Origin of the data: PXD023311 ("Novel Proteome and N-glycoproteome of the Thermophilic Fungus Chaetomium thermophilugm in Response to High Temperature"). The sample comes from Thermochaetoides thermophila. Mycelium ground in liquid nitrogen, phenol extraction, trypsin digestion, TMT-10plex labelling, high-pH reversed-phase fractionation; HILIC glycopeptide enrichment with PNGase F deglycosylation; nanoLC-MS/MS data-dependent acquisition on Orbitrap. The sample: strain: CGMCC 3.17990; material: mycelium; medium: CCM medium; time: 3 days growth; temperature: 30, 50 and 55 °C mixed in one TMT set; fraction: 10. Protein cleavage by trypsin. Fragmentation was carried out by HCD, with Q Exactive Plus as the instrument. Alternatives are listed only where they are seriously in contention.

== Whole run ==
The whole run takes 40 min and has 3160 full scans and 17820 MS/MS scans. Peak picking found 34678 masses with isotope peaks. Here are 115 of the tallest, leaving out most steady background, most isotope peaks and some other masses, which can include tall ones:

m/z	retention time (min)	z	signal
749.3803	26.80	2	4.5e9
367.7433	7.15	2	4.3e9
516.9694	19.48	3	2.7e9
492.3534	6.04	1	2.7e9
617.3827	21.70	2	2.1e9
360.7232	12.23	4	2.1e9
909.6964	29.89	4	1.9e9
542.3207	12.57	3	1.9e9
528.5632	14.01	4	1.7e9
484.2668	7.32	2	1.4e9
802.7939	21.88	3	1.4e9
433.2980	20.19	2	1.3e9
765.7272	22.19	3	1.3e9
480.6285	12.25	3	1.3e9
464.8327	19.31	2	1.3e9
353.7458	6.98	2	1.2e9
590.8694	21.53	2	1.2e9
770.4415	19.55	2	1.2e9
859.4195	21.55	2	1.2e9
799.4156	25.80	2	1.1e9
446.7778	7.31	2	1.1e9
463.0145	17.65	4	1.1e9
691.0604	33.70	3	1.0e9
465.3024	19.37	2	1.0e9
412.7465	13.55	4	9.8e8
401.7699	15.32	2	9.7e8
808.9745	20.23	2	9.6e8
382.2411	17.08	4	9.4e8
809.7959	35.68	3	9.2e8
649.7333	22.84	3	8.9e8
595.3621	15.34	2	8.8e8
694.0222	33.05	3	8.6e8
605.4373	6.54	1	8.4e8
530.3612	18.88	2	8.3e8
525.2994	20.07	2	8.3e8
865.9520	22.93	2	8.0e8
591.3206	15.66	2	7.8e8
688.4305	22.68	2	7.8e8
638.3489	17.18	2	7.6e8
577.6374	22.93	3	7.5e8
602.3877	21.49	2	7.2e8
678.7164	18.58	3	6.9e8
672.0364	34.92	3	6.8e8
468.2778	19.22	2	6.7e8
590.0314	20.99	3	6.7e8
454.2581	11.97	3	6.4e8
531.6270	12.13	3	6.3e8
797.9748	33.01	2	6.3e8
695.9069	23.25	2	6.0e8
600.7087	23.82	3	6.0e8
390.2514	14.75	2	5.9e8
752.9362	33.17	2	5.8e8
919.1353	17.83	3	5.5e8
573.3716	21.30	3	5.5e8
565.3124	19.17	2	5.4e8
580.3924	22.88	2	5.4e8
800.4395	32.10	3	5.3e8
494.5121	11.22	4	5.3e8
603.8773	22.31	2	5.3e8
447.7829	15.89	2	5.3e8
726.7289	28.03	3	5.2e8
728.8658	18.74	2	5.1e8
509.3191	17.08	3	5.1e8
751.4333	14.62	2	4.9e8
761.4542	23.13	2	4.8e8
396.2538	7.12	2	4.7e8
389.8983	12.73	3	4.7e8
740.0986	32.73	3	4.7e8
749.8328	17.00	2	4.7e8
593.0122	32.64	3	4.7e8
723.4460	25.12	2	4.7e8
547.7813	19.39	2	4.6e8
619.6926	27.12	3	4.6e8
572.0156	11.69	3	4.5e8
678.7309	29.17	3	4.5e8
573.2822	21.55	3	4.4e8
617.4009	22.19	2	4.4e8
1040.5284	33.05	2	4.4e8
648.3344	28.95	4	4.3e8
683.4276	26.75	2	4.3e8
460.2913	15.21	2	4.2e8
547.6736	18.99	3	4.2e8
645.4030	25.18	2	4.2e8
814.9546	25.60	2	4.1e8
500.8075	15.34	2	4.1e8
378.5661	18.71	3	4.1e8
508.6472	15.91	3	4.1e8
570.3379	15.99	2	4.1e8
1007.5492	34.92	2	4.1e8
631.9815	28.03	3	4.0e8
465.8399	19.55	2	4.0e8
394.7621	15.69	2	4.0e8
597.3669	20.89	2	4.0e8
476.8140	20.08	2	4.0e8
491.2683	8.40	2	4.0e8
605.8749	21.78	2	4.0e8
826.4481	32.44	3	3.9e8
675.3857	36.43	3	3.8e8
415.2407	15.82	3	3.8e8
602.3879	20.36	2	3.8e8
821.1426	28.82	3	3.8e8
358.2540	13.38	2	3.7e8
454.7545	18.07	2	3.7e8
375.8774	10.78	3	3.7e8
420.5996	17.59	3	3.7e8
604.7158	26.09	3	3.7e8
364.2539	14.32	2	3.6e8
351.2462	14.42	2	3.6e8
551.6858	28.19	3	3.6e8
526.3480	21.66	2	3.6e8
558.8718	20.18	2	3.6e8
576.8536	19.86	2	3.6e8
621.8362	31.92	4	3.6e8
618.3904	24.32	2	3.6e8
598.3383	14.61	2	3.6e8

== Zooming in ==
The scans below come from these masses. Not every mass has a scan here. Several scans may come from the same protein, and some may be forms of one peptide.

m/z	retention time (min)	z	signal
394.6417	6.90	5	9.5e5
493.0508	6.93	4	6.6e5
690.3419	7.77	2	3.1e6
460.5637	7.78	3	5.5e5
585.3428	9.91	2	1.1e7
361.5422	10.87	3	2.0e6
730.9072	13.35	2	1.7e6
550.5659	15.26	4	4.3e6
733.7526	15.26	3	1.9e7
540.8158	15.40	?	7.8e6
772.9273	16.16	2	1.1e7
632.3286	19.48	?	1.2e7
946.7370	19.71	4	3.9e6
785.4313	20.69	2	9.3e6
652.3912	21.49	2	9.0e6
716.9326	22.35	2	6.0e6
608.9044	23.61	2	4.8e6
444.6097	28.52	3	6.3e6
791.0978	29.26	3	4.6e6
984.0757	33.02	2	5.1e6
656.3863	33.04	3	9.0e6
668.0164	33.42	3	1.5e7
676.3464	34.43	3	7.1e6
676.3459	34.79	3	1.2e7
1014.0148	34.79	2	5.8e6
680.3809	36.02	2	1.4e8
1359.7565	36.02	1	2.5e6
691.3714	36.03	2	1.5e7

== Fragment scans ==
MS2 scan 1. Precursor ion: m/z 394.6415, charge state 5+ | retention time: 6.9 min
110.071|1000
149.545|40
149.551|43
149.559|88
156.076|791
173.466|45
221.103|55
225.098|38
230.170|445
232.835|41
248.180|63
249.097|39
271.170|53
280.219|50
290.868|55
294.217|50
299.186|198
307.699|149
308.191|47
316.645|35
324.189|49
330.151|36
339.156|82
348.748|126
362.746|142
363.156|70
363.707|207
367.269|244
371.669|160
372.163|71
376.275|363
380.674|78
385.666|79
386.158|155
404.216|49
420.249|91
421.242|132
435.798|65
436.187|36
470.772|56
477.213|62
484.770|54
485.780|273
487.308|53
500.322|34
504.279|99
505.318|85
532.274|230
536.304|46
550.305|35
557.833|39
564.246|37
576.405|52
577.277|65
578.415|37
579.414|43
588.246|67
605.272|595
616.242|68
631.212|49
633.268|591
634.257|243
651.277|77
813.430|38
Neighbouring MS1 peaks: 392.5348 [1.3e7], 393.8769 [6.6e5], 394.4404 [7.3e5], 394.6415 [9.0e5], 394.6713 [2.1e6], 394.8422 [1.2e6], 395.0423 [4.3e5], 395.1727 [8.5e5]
Annotated peaks: 110.07 (immonium H), 230.17 (intact tag), 290.87 (y(3) 3+), 294.22 (b(1) 2+), 324.19 (b(4) 3+), 362.75 (b(2) 2+), 367.27 (y(2) 2+), 376.28 (y(1)), 435.80 (y(3) 2+), 485.78 (b(4) 2+), 500.32 (y(4) 2+), 550.31 (b(5) 2+), 557.83 (y(5) 2+)
Top candidate: (tmt)-K(tmt)HMDEHK(tmt)K(tmt) - almost certain

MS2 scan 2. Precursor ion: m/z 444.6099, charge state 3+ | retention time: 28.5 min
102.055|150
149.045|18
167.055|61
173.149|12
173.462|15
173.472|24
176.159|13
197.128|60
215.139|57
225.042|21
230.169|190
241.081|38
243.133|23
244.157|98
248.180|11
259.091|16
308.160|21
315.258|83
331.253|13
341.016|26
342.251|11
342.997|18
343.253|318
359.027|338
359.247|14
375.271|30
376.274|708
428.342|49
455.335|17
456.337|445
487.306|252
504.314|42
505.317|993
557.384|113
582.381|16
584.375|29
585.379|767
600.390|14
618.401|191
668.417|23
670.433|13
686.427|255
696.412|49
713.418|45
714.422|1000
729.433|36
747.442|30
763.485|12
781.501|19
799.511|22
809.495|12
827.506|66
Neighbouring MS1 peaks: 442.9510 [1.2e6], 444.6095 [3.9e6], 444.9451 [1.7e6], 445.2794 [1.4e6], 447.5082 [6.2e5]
Annotated peaks: 102.06 (immonium E), 215.14 (int(LE-CO)), 230.17 (intact tag), 241.08 (int(EE-H2O)), 243.13 (int(LE)), 244.16 (y(2)-H2O 2+), 259.09 (int(EE)), 315.26 (a(1)), 343.25 (b(1)), 359.25 (y(1)-NH3), 376.27 (y(1)), 428.34 (a(2)), 456.34 (b(2)), 487.31 (y(2)-H2O), 505.32 (y(2)), 557.38 (a(3)), 585.38 (b(3)), 600.39 (y(3)-H2O), 618.40 (y(3)), 686.43 (a(4)), 696.41 (b(4)-H2O), 714.42 (b(4)), 729.43 (y(4)-H2O), 747.44 (y(4)), 799.51 (a(5)), 809.50 (b(5)-H2O), 827.51 (b(5))
Top candidate: (tmt)-LLEELEK(tmt) - about even; alternatively (tmt)-ILEELEK(tmt) - less likely
Leucine and isoleucine cannot be told apart here.

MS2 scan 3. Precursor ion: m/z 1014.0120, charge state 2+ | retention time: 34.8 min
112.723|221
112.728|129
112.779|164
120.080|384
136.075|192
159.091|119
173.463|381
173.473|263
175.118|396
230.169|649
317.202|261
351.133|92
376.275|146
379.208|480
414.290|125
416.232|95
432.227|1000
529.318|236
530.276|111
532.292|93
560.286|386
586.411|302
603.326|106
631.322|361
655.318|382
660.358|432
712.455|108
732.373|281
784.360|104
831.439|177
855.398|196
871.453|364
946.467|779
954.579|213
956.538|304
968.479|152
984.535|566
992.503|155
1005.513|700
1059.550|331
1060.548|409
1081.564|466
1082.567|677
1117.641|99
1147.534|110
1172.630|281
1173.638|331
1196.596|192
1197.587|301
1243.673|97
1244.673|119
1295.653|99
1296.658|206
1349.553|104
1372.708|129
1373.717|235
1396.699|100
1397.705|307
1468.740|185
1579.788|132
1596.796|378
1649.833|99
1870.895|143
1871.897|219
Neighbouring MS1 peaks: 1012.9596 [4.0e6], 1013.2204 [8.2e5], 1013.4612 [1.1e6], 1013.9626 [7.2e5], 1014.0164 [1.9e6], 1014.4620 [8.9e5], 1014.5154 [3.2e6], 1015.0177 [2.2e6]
Annotated peaks: 120.08 (immonium F), 175.12 (y(1)), 230.17 (intact tag), 317.20 (b(1)), 379.21 (y(3)), 432.23 (b(2)), 532.29 (a(3)), 560.29 (b(3)), 603.33 (a(4)), 631.32 (b(4)), 655.32 (y(5)), 732.37 (b(5)), 784.36 (y(6)), 831.44 (b(6)), 855.40 (y(7)), 946.47 (b(7)), 968.48 (y(8)), 1059.55 (b(8)), 1060.55 (b(8) isotope), 1081.56 (y(9)), 1172.63 (b(9)), 1173.64 (b(9) isotope), 1196.60 (y(10)), 1243.67 (b(10)), 1244.67 (b(10) isotope), 1295.65 (y(11)), 1372.71 (b(11)), 1396.70 (y(12))
Top candidate: (tmt)-SN(deam)QATVDLIAEFEGFR - almost certain

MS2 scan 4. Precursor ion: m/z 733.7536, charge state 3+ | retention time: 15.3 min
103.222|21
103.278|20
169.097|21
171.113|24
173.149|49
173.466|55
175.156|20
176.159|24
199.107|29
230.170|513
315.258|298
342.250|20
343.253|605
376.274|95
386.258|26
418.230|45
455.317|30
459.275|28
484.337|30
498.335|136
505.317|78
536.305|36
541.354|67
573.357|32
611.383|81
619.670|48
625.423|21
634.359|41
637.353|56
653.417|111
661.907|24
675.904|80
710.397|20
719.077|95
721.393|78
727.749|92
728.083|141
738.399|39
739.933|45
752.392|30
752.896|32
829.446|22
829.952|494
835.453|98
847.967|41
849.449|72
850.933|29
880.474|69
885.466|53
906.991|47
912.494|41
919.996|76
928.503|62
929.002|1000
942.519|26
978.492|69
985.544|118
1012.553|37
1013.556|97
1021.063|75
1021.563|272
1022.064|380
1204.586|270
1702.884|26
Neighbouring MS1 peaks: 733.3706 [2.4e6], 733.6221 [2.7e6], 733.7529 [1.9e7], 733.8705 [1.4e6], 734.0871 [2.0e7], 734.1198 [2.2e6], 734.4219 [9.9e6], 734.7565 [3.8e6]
Annotated peaks: 171.11 (int(PT-CO)), 199.11 (int(PT)), 230.17 (intact tag), 315.26 (a(1)), 343.25 (b(1)), 376.27 (y(1)), 455.32 (int(PK(tmt))), 498.34 (b(5) 2+), 505.32 (y(2)), 541.35 (b(3)), 611.38 (b(7) 2+), 619.67 (y(12) 3+), 634.36 (y(3)), 653.42 (int(PTPK(tmt))), 675.90 (b(8) 2+), 721.39 (y(4)), 727.75 (precursor-H2O 3+), 728.08 (precursor-NH3 3+), 739.93 (b(9) 2+), 829.95 (y(10) 2+), 847.97 (b(11) 2+), 849.45 (y(5)), 880.47 (y(11) 2+), 912.49 (b(12) 2+), 920.00 (y(12)-H2O 2+), 929.00 (y(12) 2+), 978.49 (y(6)), 1204.59 (y(8))
Top candidate: (tmt)-LPTPK(tmt)PEEQSEEK(tmt) - almost certain

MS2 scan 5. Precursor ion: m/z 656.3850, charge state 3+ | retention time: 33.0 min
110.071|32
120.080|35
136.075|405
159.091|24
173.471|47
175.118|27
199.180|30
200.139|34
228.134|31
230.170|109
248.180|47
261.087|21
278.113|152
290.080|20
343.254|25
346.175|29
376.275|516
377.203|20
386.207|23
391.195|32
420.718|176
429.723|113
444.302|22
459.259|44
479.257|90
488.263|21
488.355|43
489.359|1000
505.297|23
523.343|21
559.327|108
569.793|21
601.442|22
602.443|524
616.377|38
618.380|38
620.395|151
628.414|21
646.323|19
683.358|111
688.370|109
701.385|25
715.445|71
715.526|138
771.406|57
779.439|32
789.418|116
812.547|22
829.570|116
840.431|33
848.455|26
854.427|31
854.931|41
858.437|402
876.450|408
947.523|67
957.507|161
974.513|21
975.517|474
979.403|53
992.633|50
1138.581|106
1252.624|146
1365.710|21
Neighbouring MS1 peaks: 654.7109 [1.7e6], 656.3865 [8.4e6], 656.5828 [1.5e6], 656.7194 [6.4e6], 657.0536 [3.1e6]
Annotated peaks: 136.08 (immonium Y), 200.14 (int(NL-CO)), 228.13 (int(NL)), 230.17 (intact tag), 278.11 (int(YN)), 343.25 (b(1)), 376.28 (y(1)), 391.20 (int(YNL)), 444.30 (b(2)), 489.36 (y(2)), 559.33 (b(3)), 602.44 (y(3)), 688.37 (b(4)), 715.53 (y(4)), 771.41 (b(5)-H2O), 789.42 (b(5)), 812.55 (y(5)-NH3), 829.57 (y(5)), 848.46 (a(6)), 858.44 (b(6)-H2O), 876.45 (b(6)), 947.52 (a(7)), 957.51 (b(7)-H2O), 975.52 (b(7)), 992.63 (y(6)), 1138.58 (b(8)), 1252.62 (b(9)), 1365.71 (b(10))
Top candidate: (tmt)-LTDETSVYNLILK(tmt) - almost certain

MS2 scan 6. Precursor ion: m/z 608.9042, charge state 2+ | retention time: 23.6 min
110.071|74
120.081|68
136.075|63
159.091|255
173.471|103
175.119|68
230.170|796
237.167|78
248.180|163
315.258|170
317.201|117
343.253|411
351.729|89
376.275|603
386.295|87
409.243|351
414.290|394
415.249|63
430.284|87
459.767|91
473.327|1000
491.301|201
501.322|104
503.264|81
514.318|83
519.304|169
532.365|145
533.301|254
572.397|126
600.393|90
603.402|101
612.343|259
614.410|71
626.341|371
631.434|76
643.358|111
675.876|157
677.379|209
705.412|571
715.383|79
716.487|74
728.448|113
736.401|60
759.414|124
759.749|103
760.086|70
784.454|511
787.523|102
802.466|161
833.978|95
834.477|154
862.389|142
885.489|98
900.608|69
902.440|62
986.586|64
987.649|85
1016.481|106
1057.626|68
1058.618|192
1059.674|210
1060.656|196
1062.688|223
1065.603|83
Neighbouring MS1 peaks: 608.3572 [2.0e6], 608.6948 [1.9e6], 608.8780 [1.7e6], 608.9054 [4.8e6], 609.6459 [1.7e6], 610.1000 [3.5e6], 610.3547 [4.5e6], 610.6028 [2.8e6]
Annotated peaks: 230.17 (intact tag), 317.20 (b(1)), 376.28 (y(1)), 430.28 (b(2)), 473.33 (a(3)), 501.32 (b(3)), 600.39 (precursor-NH3 2+), 603.40 (y(3)), 614.41 (b(4)), 716.49 (y(4)), 728.45 (b(5)), 787.52 (y(5)), 900.61 (y(6))
Top candidate: (tmt)-SLALNLK(tmt) - almost certain

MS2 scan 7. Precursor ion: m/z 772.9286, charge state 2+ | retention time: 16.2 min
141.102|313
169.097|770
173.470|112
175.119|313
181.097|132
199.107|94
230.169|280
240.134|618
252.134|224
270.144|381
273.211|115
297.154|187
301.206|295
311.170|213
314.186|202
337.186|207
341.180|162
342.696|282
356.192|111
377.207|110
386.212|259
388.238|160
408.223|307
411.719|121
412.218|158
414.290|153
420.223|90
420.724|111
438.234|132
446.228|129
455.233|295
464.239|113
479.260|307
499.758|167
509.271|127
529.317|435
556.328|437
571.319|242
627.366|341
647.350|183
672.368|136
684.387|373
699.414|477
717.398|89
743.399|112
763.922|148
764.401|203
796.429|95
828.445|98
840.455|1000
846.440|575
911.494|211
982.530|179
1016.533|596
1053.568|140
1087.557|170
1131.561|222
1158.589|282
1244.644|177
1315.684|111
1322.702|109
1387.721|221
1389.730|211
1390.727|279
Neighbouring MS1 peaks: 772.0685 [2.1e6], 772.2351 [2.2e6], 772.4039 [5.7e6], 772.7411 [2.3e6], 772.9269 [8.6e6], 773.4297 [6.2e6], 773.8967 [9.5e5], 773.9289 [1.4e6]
Annotated peaks: 175.12 (y(1)), 230.17 (intact tag), 273.21 (a(1)), 301.21 (b(1)), 412.22 (int(PSQV)), 414.29 (b(2)), 529.32 (b(3)), 699.41 (y(6)), 717.40 (b(5)), 763.92 (precursor-H2O 2+), 846.44 (b(6)), 911.49 (y(8)-H2O), 1016.53 (y(9)), 1131.56 (y(10)), 1158.59 (b(9)), 1244.64 (y(11))
Top candidate: (tmt)-AIDSTEPSQVIR - almost certain

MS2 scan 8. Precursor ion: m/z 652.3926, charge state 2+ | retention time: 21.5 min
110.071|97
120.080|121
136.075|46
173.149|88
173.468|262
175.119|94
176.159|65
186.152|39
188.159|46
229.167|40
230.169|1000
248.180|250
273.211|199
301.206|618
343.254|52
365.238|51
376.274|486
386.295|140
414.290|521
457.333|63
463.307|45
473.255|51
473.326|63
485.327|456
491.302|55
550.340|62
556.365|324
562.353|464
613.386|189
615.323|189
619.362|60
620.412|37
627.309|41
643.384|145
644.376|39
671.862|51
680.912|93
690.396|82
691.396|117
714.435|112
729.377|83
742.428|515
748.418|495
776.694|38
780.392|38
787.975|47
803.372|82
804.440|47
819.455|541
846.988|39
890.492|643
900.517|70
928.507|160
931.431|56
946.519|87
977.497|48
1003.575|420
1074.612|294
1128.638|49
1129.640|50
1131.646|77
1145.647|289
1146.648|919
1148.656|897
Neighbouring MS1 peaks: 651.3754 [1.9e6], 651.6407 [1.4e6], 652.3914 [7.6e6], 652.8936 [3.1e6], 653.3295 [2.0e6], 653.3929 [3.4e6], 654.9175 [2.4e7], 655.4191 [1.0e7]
Annotated peaks: 230.17 (intact tag), 273.21 (a(1)), 301.21 (b(1)), 376.27 (y(1)), 386.30 (a(2)), 414.29 (b(2)), 457.33 (a(3)), 485.33 (b(3)), 556.37 (b(4)), 562.35 (y(2)), 613.39 (b(5)), 643.38 (precursor-H2O 2+), 691.40 (y(3)), 714.44 (a(6)), 742.43 (b(6)), 748.42 (y(4)), 819.46 (y(5)), 890.49 (y(6)), 900.52 (a(7)), 928.51 (b(7)), 1003.58 (y(7))
Top candidate: (tmt)-ALAAGEWK(tmt) - almost certain

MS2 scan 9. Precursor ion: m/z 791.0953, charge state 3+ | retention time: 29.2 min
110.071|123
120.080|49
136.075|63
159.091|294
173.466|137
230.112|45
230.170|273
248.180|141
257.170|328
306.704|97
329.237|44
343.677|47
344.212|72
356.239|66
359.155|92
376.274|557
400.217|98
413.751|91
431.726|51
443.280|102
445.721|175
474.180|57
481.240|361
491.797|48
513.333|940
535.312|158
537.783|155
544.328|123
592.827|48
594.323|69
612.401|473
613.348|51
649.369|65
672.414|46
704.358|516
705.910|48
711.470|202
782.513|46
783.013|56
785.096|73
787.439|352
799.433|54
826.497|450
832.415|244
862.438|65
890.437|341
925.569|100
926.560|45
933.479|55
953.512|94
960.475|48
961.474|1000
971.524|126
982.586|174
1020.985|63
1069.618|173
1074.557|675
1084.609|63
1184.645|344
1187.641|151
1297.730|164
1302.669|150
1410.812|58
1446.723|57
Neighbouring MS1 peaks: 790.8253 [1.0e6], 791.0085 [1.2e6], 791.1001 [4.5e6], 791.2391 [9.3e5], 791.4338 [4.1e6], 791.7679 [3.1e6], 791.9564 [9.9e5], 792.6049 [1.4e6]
Annotated peaks: 110.07 (immonium H), 159.09 (immonium W), 230.17 (intact tag), 257.17 (y(2) 2+), 306.70 (y(3) 2+), 344.21 (b(1)), 356.24 (y(4) 2+), 359.16 (int(DSGV)), 376.27 (y(1)), 413.75 (y(5) 2+), 443.28 (b(2)), 491.80 (y(7) 2+), 513.33 (y(2)), 535.31 (y(8) 2+), 544.33 (b(3)), 592.83 (y(9) 2+), 612.40 (y(3)), 649.37 (y(10) 2+), 704.36 (b(4)), 705.91 (y(11) 2+), 711.47 (y(4)), 785.10 (precursor-H2O 3+), 826.50 (y(5)), 862.44 (a(5)), 890.44 (b(5)), 925.57 (y(6)), 933.48 (a(6)), 961.47 (b(6)), 982.59 (y(7)), 1069.62 (y(8)), 1074.56 (b(7)), 1184.65 (y(9)), 1187.64 (b(8)), 1297.73 (y(10)), 1302.67 (b(9)), 1410.81 (y(11)), 1446.72 (b(11))
Top candidate: (tmt)-NVTC(cam)WALLDSGVDVVHK(tmt) - almost certain

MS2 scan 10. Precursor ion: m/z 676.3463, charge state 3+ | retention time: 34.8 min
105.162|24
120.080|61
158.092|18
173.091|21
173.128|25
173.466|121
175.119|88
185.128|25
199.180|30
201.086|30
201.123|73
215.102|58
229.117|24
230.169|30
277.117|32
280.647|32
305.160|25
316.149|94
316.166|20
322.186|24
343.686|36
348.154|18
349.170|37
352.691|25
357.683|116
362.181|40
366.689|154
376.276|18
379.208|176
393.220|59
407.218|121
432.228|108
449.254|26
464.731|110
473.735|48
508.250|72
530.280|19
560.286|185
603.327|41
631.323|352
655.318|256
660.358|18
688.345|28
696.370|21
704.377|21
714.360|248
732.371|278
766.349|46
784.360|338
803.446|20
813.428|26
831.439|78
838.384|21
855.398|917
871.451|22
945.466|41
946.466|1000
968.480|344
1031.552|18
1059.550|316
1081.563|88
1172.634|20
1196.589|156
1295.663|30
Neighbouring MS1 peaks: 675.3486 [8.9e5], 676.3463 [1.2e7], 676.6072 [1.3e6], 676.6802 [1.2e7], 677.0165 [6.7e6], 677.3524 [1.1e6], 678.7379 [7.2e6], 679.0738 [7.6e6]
Same neutral mass as scan 3, at another charge and at about the same time. Shared peaks include scan 3's y(3), y(5), y(6), y(7), y(8), y(9), y(10) and y(11).
Annotated peaks: 120.08 (immonium F), 158.09 (y(1)-NH3), 173.09 (int(AT)), 173.13 (int(TV-CO)), 175.12 (y(1)), 185.13 (int(IA)), 201.09 (int(AE)), 201.12 (int(TV)), 215.10 (int(VD)), 229.12 (int(DL)), 230.17 (intact tag), 277.12 (int(EF)), 305.16 (y(2)-NH3), 316.15 (int(TVD)), 322.19 (y(2)), 348.15 (int(AEF)), 362.18 (y(3)-NH3), 379.21 (y(3)), 432.23 (b(2)), 508.25 (y(4)), 560.29 (b(3)), 603.33 (a(4)), 631.32 (b(4)), 655.32 (y(5)), 704.38 (a(5)), 714.36 (b(5)-H2O), 732.37 (b(5)), 766.35 (y(6)-H2O), 784.36 (y(6)), 803.45 (a(6)), 813.43 (b(6)-H2O), 831.44 (b(6)), 855.40 (y(7)), 946.47 (b(7)), 968.48 (y(8)), 1031.55 (a(8)), 1059.55 (b(8)), 1081.56 (y(9)), 1172.63 (b(9)), 1196.59 (y(10)), 1295.66 (y(11))
Top candidate: (tmt)-SN(deam)QATVDLIAEFEGFR - highly likely

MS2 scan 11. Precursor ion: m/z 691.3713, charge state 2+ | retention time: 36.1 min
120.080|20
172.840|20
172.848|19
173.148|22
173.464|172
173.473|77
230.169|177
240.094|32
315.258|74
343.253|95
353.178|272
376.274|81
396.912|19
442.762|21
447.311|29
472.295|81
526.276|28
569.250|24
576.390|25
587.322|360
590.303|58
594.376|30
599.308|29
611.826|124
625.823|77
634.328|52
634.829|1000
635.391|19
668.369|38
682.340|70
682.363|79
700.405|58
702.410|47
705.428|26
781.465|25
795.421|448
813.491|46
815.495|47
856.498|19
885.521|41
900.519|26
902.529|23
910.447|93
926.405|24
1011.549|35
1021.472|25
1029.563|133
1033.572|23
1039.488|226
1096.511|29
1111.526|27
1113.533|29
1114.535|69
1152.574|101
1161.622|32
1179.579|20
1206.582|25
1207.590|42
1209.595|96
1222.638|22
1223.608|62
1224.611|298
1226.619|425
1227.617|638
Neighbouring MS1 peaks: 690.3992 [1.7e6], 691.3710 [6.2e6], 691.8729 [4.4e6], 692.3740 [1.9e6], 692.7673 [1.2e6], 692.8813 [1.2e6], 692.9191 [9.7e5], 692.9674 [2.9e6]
Annotated peaks: -
Top candidate: no reliable match

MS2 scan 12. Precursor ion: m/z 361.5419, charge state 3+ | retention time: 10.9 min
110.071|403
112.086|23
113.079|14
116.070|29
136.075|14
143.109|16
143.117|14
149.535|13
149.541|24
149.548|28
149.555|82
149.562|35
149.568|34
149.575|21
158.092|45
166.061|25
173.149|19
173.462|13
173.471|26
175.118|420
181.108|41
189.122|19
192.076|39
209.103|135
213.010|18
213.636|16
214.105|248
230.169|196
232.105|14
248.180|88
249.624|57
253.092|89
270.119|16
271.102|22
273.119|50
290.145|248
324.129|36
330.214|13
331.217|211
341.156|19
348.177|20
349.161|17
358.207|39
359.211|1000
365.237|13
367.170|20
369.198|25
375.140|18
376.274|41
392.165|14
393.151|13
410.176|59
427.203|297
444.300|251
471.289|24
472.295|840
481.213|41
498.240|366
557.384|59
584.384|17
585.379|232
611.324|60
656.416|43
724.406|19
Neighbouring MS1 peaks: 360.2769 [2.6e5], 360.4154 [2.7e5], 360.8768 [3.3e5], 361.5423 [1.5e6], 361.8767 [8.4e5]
Annotated peaks: 110.07 (immonium H), 112.09 (immonium R-NH3), 158.09 (y(1)-NH3), 175.12 (y(1)), 181.11 (int(AH-CO)), 209.10 (int(AH)), 214.11 (y(3) 2+), 230.17 (intact tag), 249.62 (y(4) 2+), 253.09 (int(HD)), 273.12 (y(2)-NH3), 290.15 (y(2)), 324.13 (int(AHD)), 331.22 (a(1)), 359.21 (b(1)), 410.18 (y(3)-NH3), 427.20 (y(3)), 444.30 (a(2)), 472.30 (b(2)), 481.21 (y(4)-NH3), 498.24 (y(4)), 557.38 (a(3)), 585.38 (b(3)), 611.32 (y(5)), 656.42 (b(4)), 724.41 (y(6))
Top candidate: (tmt)-ELLAHDR - almost certain

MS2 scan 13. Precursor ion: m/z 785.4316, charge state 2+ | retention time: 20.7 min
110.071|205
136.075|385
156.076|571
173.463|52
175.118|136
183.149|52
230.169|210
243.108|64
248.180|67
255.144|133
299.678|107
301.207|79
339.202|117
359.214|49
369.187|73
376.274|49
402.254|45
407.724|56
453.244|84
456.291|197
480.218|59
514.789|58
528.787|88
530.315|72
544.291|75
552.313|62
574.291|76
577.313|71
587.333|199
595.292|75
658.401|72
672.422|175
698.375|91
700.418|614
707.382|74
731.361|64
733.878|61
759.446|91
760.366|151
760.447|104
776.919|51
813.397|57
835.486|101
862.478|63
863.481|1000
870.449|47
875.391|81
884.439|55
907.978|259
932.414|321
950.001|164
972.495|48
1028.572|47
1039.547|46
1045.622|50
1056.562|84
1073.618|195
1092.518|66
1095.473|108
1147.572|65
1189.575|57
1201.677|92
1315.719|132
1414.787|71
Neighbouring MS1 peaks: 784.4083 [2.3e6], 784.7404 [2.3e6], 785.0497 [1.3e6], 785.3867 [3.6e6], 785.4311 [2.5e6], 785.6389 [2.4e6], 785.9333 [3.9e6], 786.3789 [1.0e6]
Annotated peaks: 110.07 (immonium H), 136.08 (immonium Y), 156.08 (y(1)), 230.17 (intact tag), 243.11 (int(QN)), 255.14 (y(2)), 301.21 (b(1)), 339.20 (int(PLQ)), 369.19 (y(3)), 402.25 (b(2)), 453.24 (int(PLQN)), 480.22 (y(4)-NH3), 530.32 (b(3)), 552.31 (int(PLQNV)), 587.33 (b(4)), 672.42 (a(5)), 700.42 (b(5)), 707.38 (y(6)), 776.92 (precursor-NH3 2+), 835.49 (a(6)), 863.48 (b(6)), 870.45 (y(7)), 1045.62 (a(8)), 1073.62 (b(8)), 1201.68 (b(9)), 1315.72 (b(10)), 1414.79 (b(11))
Top candidate: (tmt)-ATQGIYPLQNVH - almost certain

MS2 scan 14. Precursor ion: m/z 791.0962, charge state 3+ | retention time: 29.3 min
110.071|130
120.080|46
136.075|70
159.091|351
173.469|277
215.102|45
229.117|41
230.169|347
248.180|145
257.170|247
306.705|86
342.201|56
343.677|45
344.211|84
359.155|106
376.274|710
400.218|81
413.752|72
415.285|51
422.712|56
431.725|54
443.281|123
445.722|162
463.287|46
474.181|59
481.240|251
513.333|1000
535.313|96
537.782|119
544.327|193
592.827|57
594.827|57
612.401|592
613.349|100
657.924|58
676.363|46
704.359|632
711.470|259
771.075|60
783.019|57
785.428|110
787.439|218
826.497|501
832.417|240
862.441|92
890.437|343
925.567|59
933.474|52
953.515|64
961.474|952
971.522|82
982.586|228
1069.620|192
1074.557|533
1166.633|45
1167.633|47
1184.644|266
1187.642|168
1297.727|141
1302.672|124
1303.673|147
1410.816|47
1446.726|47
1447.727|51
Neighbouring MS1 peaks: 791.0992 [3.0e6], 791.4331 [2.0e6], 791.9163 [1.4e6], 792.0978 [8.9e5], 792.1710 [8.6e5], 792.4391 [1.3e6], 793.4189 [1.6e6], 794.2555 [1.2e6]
The same precursor as scan 9 and at about the same time. The peaks in common include scan 9's y(6), y(7), y(8), y(8) 2+, y(9), y(9) 2+, y(10) and y(11).
Annotated peaks: 110.07 (immonium H), 159.09 (immonium W), 215.10 (int(VD)), 229.12 (int(LD)), 230.17 (intact tag), 257.17 (y(2) 2+), 306.71 (y(3) 2+), 342.20 (int(LLD)), 344.21 (b(1)), 359.16 (int(DSGV)), 376.27 (y(1)), 413.75 (y(5) 2+), 415.29 (a(2)), 443.28 (b(2)), 463.29 (y(6) 2+), 513.33 (y(2)), 535.31 (y(8) 2+), 544.33 (b(3)), 592.83 (y(9) 2+), 612.40 (y(3)), 676.36 (a(4)), 704.36 (b(4)), 711.47 (y(4)), 785.43 (precursor-NH3 3+), 826.50 (y(5)), 862.44 (a(5)), 890.44 (b(5)), 925.57 (y(6)), 933.47 (a(6)), 961.47 (b(6)), 982.59 (y(7)), 1069.62 (y(8)), 1074.56 (b(7)), 1166.63 (y(9)-H2O), 1167.63 (y(9)-H2O isotope), 1184.64 (y(9)), 1187.64 (b(8)), 1297.73 (y(10)), 1302.67 (b(9)), 1303.67 (b(9) isotope), 1410.82 (y(11)), 1446.73 (b(11)), 1447.73 (b(11) isotope)
Top candidate: (tmt)-NVTC(cam)WALLDSGVDVVHK(tmt) - almost certain

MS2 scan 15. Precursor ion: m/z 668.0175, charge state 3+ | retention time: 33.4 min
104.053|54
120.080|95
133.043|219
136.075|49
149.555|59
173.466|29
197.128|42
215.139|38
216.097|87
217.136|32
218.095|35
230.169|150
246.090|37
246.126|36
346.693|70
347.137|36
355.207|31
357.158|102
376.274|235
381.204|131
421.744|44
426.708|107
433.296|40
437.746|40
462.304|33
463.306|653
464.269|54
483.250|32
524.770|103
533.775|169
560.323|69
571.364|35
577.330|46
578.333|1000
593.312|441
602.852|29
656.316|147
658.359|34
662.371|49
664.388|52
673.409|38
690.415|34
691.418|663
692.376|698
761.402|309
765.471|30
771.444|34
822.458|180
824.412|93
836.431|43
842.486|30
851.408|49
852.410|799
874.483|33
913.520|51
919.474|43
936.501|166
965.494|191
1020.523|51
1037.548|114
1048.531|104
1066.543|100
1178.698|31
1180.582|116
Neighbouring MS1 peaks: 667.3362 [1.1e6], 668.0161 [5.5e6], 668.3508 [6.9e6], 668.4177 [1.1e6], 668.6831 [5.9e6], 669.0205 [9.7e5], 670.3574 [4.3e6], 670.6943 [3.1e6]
Annotated peaks: 104.05 (immonium M), 120.08 (immonium F), 133.04 (immonium C(cam)), 197.13 (int(IT-H2O)), 215.14 (int(IT)), 216.10 (int(TN)), 218.10 (int(NM-CO)), 230.17 (intact tag), 246.09 (int(NM)), 347.14 (int(TNM)), 376.27 (y(1)), 463.31 (y(2)), 464.27 (b(2)), 560.32 (y(3)-H2O), 578.33 (y(3)), 593.31 (b(3)), 664.39 (a(4)), 673.41 (y(4)-H2O), 691.42 (y(4)), 692.38 (b(4)), 822.46 (y(5)), 824.41 (a(5)), 852.41 (b(5)), 919.47 (y(6)-NH3), 936.50 (y(6)), 965.49 (b(6)), 1020.52 (y(7)-NH3), 1037.55 (y(7)), 1048.53 (b(7)-H2O), 1066.54 (b(7)), 1180.58 (b(8))
Top candidate: (tmt)-SFEVC(cam)ITNMLN(deam)SK(tmt) - almost certain

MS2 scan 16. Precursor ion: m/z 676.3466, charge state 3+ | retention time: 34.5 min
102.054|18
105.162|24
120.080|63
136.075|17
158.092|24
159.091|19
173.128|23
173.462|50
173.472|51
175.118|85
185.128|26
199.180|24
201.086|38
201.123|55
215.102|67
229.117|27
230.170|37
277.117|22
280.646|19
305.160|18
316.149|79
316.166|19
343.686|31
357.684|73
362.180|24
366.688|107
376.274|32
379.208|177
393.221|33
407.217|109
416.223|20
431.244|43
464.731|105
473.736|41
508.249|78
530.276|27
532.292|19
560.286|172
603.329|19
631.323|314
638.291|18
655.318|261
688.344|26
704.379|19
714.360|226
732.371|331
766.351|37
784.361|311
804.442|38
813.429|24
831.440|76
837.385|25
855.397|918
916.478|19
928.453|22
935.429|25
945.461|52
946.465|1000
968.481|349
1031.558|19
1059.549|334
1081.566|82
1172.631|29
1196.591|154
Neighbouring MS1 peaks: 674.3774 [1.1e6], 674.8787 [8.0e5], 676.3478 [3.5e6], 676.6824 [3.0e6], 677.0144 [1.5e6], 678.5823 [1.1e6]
Same precursor as scan 10 and at about the same time. A modification may sit on another residue here, which would move the fragments between the two sites. The peaks in common include that scan's y(3), y(4), y(5), y(6), y(7), y(8), y(9) and y(10).
Annotated peaks: 102.05 (immonium E), 120.08 (immonium F), 158.09 (y(1)-NH3), 173.13 (int(TV-CO)), 175.12 (y(1)), 185.13 (int(IA)), 201.09 (int(Q(deam)A)), 201.12 (int(TV)), 215.10 (int(VD)), 229.12 (int(DL)), 230.17 (intact tag), 277.12 (int(EF)), 305.16 (y(2)-NH3), 316.15 (int(TVD)), 362.18 (y(3)-NH3), 379.21 (y(3)), 431.24 (b(2)), 508.25 (y(4)), 532.29 (a(3)), 560.29 (b(3)), 603.33 (a(4)), 631.32 (b(4)), 638.29 (y(5)-NH3), 655.32 (y(5)), 704.38 (a(5)), 714.36 (b(5)-H2O), 732.37 (b(5)), 766.35 (y(6)-H2O), 784.36 (y(6)), 813.43 (b(6)-H2O), 831.44 (b(6)), 837.39 (y(7)-H2O), 855.40 (y(7)), 928.45 (b(7)-H2O), 946.47 (b(7)), 968.48 (y(8)), 1031.56 (a(8)), 1059.55 (b(8)), 1081.57 (y(9)), 1172.63 (b(9)), 1196.59 (y(10))
Top candidate: (tmt)-SNQ(deam)ATVDLIAEFEGFR - highly likely; alternatively (tmt)-SN(deam)QATVDLIAEFEGFR - less likely
The doubt is over which residue is modified.

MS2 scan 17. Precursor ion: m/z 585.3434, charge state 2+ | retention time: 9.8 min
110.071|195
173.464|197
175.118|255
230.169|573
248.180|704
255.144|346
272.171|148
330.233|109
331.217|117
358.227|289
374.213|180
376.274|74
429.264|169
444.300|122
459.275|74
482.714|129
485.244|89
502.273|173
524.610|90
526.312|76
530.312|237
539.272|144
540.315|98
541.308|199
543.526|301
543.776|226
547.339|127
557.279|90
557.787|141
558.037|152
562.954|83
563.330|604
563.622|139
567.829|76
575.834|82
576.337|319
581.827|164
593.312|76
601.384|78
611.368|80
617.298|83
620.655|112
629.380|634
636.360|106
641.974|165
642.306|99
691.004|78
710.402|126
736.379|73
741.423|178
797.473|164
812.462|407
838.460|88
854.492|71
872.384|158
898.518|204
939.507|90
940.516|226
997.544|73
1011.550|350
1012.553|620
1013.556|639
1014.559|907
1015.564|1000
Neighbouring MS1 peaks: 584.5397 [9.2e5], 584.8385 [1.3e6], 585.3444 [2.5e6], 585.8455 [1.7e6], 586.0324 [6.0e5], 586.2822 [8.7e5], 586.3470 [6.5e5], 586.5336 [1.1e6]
Annotated peaks: 175.12 (y(1)), 230.17 (intact tag), 255.14 (y(2)-NH3), 272.17 (y(2)), 330.23 (a(1)), 358.23 (b(1)), 429.26 (b(2)), 530.31 (b(3)), 541.31 (y(5)), 576.34 (precursor-H2O 2+), 601.38 (a(4)), 611.37 (b(4)-H2O), 629.38 (b(4)), 741.42 (y(7)), 797.47 (b(6)), 812.46 (y(8)), 898.52 (b(7))
Top candidate: (tmt)-QATVPATPR - almost certain

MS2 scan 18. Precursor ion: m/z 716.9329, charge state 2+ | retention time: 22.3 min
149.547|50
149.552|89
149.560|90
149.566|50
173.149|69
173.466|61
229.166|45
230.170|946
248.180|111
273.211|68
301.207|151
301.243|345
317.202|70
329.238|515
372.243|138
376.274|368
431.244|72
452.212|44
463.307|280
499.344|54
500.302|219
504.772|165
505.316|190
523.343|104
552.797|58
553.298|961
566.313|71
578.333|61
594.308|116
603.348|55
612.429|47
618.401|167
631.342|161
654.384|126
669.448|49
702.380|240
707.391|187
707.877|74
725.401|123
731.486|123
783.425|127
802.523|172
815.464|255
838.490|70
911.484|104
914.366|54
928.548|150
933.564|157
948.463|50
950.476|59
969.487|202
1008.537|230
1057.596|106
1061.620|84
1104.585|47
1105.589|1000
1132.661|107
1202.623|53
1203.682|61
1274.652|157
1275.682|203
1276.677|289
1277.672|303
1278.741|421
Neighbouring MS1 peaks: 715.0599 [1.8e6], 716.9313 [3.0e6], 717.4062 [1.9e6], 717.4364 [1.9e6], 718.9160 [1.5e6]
Annotated peaks: 230.17 (intact tag), 273.21 (a(1)), 301.21 (b(1)), 372.24 (b(2)), 376.27 (y(1)), 500.30 (b(3)), 505.32 (y(2)), 603.35 (a(4)), 618.40 (y(3)), 631.34 (b(4)), 702.38 (b(5)), 731.49 (y(4)), 802.52 (y(5)), 815.46 (b(6)), 928.55 (b(7)), 933.56 (y(6)), 1057.60 (b(8)), 1061.62 (y(7)), 1132.66 (y(8))
Top candidate: (tmt)-AAQMALIEK(tmt) - almost certain

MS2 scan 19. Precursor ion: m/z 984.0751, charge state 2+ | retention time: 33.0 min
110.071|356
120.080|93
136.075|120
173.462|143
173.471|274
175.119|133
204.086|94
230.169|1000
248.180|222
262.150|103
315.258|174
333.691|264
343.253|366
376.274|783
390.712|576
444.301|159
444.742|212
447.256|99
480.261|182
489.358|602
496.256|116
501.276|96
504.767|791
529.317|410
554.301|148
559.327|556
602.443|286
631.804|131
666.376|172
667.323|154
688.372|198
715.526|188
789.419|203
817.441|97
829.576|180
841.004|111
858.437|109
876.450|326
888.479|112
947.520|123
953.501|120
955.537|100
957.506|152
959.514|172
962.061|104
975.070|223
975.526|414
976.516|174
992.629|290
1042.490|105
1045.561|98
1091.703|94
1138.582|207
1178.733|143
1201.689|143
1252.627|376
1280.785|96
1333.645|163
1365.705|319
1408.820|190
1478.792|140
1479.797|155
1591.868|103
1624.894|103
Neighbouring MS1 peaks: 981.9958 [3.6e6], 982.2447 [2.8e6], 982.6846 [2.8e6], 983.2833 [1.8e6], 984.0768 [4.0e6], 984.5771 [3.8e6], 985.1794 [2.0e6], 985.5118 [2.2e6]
Same neutral mass as scan 5, in a different charge state and at about the same time. Recurring here: that scan's b(9), b(10), y(1), y(2), y(3), y(4), y(5) and y(6).
Annotated peaks: 136.08 (immonium Y), 230.17 (intact tag), 315.26 (a(1)), 343.25 (b(1)), 376.27 (y(1)), 444.30 (b(2)), 489.36 (y(2)), 559.33 (b(3)), 602.44 (y(3)), 688.37 (b(4)), 715.53 (y(4)), 789.42 (b(5)), 829.58 (y(5)), 858.44 (b(6)-H2O), 876.45 (b(6)), 947.52 (a(7)), 957.51 (b(7)-H2O), 975.07 (precursor-H2O 2+), 975.53 (b(7)), 992.63 (y(6)), 1091.70 (y(7)), 1138.58 (b(8)), 1178.73 (y(8)), 1252.63 (b(9)), 1365.71 (b(10)), 1408.82 (y(10)), 1478.79 (b(11)), 1479.80 (b(11) isotope), 1591.87 (b(12)), 1624.89 (y(12))
Top candidate: (tmt)-LTDETSVYNLILK(tmt) - almost certain

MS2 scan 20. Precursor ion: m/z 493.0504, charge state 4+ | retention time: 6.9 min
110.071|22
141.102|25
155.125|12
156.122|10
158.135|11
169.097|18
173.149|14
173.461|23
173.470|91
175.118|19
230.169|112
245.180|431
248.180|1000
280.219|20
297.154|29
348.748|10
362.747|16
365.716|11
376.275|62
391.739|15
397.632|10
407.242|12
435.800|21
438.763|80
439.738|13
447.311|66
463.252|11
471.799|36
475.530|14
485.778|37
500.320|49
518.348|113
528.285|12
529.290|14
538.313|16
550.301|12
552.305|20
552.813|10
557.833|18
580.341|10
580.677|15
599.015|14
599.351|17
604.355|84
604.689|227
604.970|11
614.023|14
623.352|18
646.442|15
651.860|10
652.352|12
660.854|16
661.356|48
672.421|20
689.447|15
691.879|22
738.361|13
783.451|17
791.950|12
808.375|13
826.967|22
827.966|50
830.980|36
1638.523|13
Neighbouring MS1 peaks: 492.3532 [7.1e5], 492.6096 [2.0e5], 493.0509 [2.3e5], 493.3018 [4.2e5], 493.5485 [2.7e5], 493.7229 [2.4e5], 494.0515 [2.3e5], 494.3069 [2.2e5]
The same neutral mass as scan 1, at another charge and at about the same time. Recurring here: that scan's b(2) 2+, b(4) 2+, b(5) 2+, y(1), y(3) 2+, y(4) 2+ and y(5) 2+.
Annotated peaks: 110.07 (immonium H), 230.17 (intact tag), 245.18 (y(2) 3+), 362.75 (b(2) 2+), 376.28 (y(1)), 435.80 (y(3) 2+), 485.78 (b(4) 2+), 500.32 (y(4) 2+), 550.30 (b(5) 2+), 557.83 (y(5) 2+), 623.35 (y(6) 2+), 691.88 (y(7) 2+)
Top candidate: (tmt)-K(tmt)HMDEHK(tmt)K(tmt) - almost certain

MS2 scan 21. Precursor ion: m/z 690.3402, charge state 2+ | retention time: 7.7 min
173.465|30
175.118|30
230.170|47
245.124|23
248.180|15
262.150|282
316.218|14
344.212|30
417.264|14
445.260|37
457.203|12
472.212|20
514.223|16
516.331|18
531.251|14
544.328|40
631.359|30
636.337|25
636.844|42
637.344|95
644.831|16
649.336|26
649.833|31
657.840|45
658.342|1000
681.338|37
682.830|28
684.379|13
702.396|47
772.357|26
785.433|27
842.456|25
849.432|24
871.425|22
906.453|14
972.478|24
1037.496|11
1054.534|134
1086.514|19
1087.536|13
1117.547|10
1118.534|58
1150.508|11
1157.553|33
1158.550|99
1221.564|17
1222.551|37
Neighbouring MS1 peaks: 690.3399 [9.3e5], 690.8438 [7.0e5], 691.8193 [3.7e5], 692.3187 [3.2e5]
Annotated peaks: 175.12 (y(1)), 230.17 (intact tag), 245.12 (y(2)-NH3), 262.15 (y(2)), 316.22 (a(1)), 344.21 (b(1)), 417.26 (a(2)), 445.26 (b(2)), 457.20 (y(4)-NH3), 514.22 (y(5)-NH3), 516.33 (a(3)), 531.25 (y(5)), 544.33 (b(3)), 631.36 (b(4)), 658.34 (precursor-CH4SO 2+), 681.34 (precursor-H2O 2+), 684.38 (b(5)-H2O), 702.40 (b(5)), 772.36 (y(8)-CH4SO), 785.43 (b(6)-CH4SO), 842.46 (b(7)-CH4SO), 849.43 (b(6)), 871.43 (y(9)-CH4SO), 906.45 (b(7)), 972.48 (y(10)-CH4SO), 1054.53 (b(9)-CH4SO), 1118.53 (b(9))
Top candidate: (tmt)-NTVSAM(ox)GPDSR - almost certain

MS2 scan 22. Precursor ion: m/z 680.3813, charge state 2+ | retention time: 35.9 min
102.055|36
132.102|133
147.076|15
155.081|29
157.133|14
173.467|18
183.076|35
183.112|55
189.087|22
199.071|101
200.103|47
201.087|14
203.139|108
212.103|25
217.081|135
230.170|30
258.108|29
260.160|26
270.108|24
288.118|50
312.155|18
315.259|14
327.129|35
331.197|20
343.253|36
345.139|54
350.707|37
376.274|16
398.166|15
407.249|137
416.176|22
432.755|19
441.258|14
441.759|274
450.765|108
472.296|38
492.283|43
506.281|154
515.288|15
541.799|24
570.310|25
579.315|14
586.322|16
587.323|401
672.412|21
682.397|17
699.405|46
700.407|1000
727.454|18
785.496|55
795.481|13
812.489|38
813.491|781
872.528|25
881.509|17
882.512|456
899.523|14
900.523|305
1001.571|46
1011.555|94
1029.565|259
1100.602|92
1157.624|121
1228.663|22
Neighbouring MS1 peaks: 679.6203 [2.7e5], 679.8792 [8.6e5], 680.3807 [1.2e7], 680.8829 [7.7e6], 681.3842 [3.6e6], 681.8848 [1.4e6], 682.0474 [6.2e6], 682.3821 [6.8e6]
Annotated peaks: 102.06 (immonium E), 132.10 (y(1)), 183.08 (int(EA-H2O)), 189.09 (int(SE-CO)), 199.07 (int(SE-H2O)), 200.10 (int(AGA)), 201.09 (int(EA)), 203.14 (y(2)), 217.08 (int(SE)), 230.17 (intact tag), 258.11 (int(EAG)), 260.16 (y(3)), 270.11 (int(SEA-H2O)), 288.12 (int(SEA)), 315.26 (a(1)), 331.20 (y(4)), 343.25 (b(1)), 345.14 (int(SEAG)), 472.30 (b(2)), 587.32 (b(3)), 672.41 (a(4)), 682.40 (b(4)-H2O), 700.41 (b(4)), 785.50 (a(5)), 795.48 (b(5)-H2O), 813.49 (b(5)), 872.53 (a(6)), 882.51 (b(6)-H2O), 900.52 (b(6)), 1001.57 (a(7)), 1011.56 (b(7)-H2O), 1029.57 (b(7)), 1100.60 (b(8)), 1157.62 (b(9)), 1228.66 (b(10))
Top candidate: (tmt)-IEDLLSEAGAL - almost certain

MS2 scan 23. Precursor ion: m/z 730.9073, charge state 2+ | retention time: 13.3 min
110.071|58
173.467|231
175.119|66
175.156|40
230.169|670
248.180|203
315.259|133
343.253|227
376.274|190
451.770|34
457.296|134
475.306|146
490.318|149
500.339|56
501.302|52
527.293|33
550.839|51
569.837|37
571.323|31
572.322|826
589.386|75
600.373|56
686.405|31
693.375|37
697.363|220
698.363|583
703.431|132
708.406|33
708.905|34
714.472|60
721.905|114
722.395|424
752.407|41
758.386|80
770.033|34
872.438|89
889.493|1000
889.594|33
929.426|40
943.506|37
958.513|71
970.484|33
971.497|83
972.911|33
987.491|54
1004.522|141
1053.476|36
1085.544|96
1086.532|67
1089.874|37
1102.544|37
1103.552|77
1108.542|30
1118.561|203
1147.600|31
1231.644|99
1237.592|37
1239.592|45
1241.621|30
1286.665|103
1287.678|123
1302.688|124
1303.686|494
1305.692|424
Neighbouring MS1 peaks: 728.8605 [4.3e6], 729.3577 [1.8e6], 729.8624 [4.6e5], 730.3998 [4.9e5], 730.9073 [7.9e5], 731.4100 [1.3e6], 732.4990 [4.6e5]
Annotated peaks: 230.17 (intact tag), 315.26 (a(1)), 343.25 (b(1)), 376.27 (y(1)), 457.30 (b(2)), 490.32 (y(2)), 572.32 (b(3)), 589.39 (y(3)), 686.41 (y(4)-NH3), 703.43 (y(4)), 721.91 (precursor-H2O 2+), 722.40 (precursor-NH3 2+), 758.39 (b(5)), 889.49 (y(6)), 943.51 (a(7)), 971.50 (b(7)), 987.49 (y(7)-NH3), 1004.52 (y(7)), 1085.54 (b(8)), 1118.56 (y(8))
Top candidate: (tmt)-LNN(deam)GENVNK(tmt) - almost certain

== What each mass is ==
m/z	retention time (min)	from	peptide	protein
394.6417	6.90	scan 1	(tmt)-K(tmt)HMDEHK(tmt)K(tmt)	Ubiquitin conjugating enzyme-like protein (G0SAC0)
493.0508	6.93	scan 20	(tmt)-K(tmt)HMDEHK(tmt)K(tmt)	Ubiquitin conjugating enzyme-like protein (G0SAC0)
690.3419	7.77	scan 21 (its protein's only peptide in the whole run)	(tmt)-NTVSAM(ox)GPDSR	O-methyltransferase-like protein (G0S8Q5) (rests on one peptide)
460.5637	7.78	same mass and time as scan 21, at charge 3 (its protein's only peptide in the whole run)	(tmt)-NTVSAM(ox)GPDSR	O-methyltransferase-like protein (G0S8Q5) (rests on one peptide)
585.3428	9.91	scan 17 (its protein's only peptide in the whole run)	(tmt)-QATVPATPR	Ctp-dependent diacylglycerol kinase-like protein (G0RYG5) (rests on one peptide)
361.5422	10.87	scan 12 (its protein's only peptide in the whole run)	(tmt)-ELLAHDR	Ectonucleotide pyrophosphatase/phosphodiesterase-like protein (G0S1R1) (rests on one peptide)
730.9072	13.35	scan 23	(tmt)-LNN(deam)GENVNK(tmt)	SH3b domain-containing protein (G0RZV2)
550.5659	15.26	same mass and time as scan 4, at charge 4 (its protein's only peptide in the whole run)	(tmt)-LPTPK(tmt)PEEQSEEK(tmt)	NADH-ubiquinone oxidoreductase 30.4 kDa subunit-like protein (G0S8U1) (rests on one peptide)
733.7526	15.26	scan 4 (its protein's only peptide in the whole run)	(tmt)-LPTPK(tmt)PEEQSEEK(tmt)	NADH-ubiquinone oxidoreductase 30.4 kDa subunit-like protein (G0S8U1) (rests on one peptide)
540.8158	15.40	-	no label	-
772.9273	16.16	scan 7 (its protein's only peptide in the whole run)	(tmt)-AIDSTEPSQVIR	E3 ubiquitin-protein ligase PEP5 (G0S204) (rests on one peptide)
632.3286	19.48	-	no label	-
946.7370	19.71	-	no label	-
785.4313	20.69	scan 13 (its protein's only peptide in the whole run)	(tmt)-ATQGIYPLQNVH	RPS1 (rests on one peptide)
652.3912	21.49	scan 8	(tmt)-ALAAGEWK(tmt)	NIP1
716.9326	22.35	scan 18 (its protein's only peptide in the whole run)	(tmt)-AAQMALIEK(tmt)	Calcineurin-like phosphoesterase domain-containing protein (G0SH04) (rests on one peptide)
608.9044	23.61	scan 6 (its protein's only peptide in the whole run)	(tmt)-SLALNLK(tmt)	Alpha-methylacyl-CoA racemase-like protein (G0SFE9) (rests on one peptide)
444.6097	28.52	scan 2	(tmt)-LLEELEK(tmt) (I or L uncertain)	Ubiquitin conjugating enzyme-like protein (G0SAC0)
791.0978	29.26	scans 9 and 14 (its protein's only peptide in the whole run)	(tmt)-NVTC(cam)WALLDSGVDVVHK(tmt)	Uncharacterized protein (G0RYR8) (rests on one peptide)
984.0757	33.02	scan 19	(tmt)-LTDETSVYNLILK(tmt)	NIP1
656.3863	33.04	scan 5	(tmt)-LTDETSVYNLILK(tmt)	NIP1
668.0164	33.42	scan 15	(tmt)-SFEVC(cam)ITNMLN(deam)SK(tmt)	SH3b domain-containing protein (G0RZV2)
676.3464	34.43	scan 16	(tmt)-SNQ(deam)ATVDLIAEFEGFR (site uncertain)	SH3b domain-containing protein (G0RZV2)
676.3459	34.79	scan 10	(tmt)-SN(deam)QATVDLIAEFEGFR	SH3b domain-containing protein (G0RZV2)
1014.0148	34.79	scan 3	(tmt)-SN(deam)QATVDLIAEFEGFR	SH3b domain-containing protein (G0RZV2)
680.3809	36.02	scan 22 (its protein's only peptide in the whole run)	(tmt)-IEDLLSEAGAL	Glutaredoxin domain-containing protein (G0SH63) (rests on one peptide)
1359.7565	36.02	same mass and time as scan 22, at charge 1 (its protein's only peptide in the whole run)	(tmt)-IEDLLSEAGAL	Glutaredoxin domain-containing protein (G0SH63) (rests on one peptide)
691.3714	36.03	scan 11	no label	-

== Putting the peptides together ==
- Scans 1, 2 and 20: 2 peptides of Ubiquitin conjugating enzyme-like protein (CTHT_0041730, G0SAC0, Chaetomium thermophilum). These scans cover residues 10-16 and 133-140 of its 558 residues.
- Scans 3, 10, 15, 16 and 23: 3 peptides of SH3b domain-containing protein (CTHT_0004310, G0RZV2, Chaetomium thermophilum). These scans cover residues 104-119, 167-179 and 211-219 of its 263 residues.
- Scans 5, 8 and 19: 2 peptides of Eukaryotic translation initiation factor 3 subunit C (NIP1, G0SFL2, Chaetomium thermophilum). These scans cover residues 399-411 and 679-686 of its 866 residues.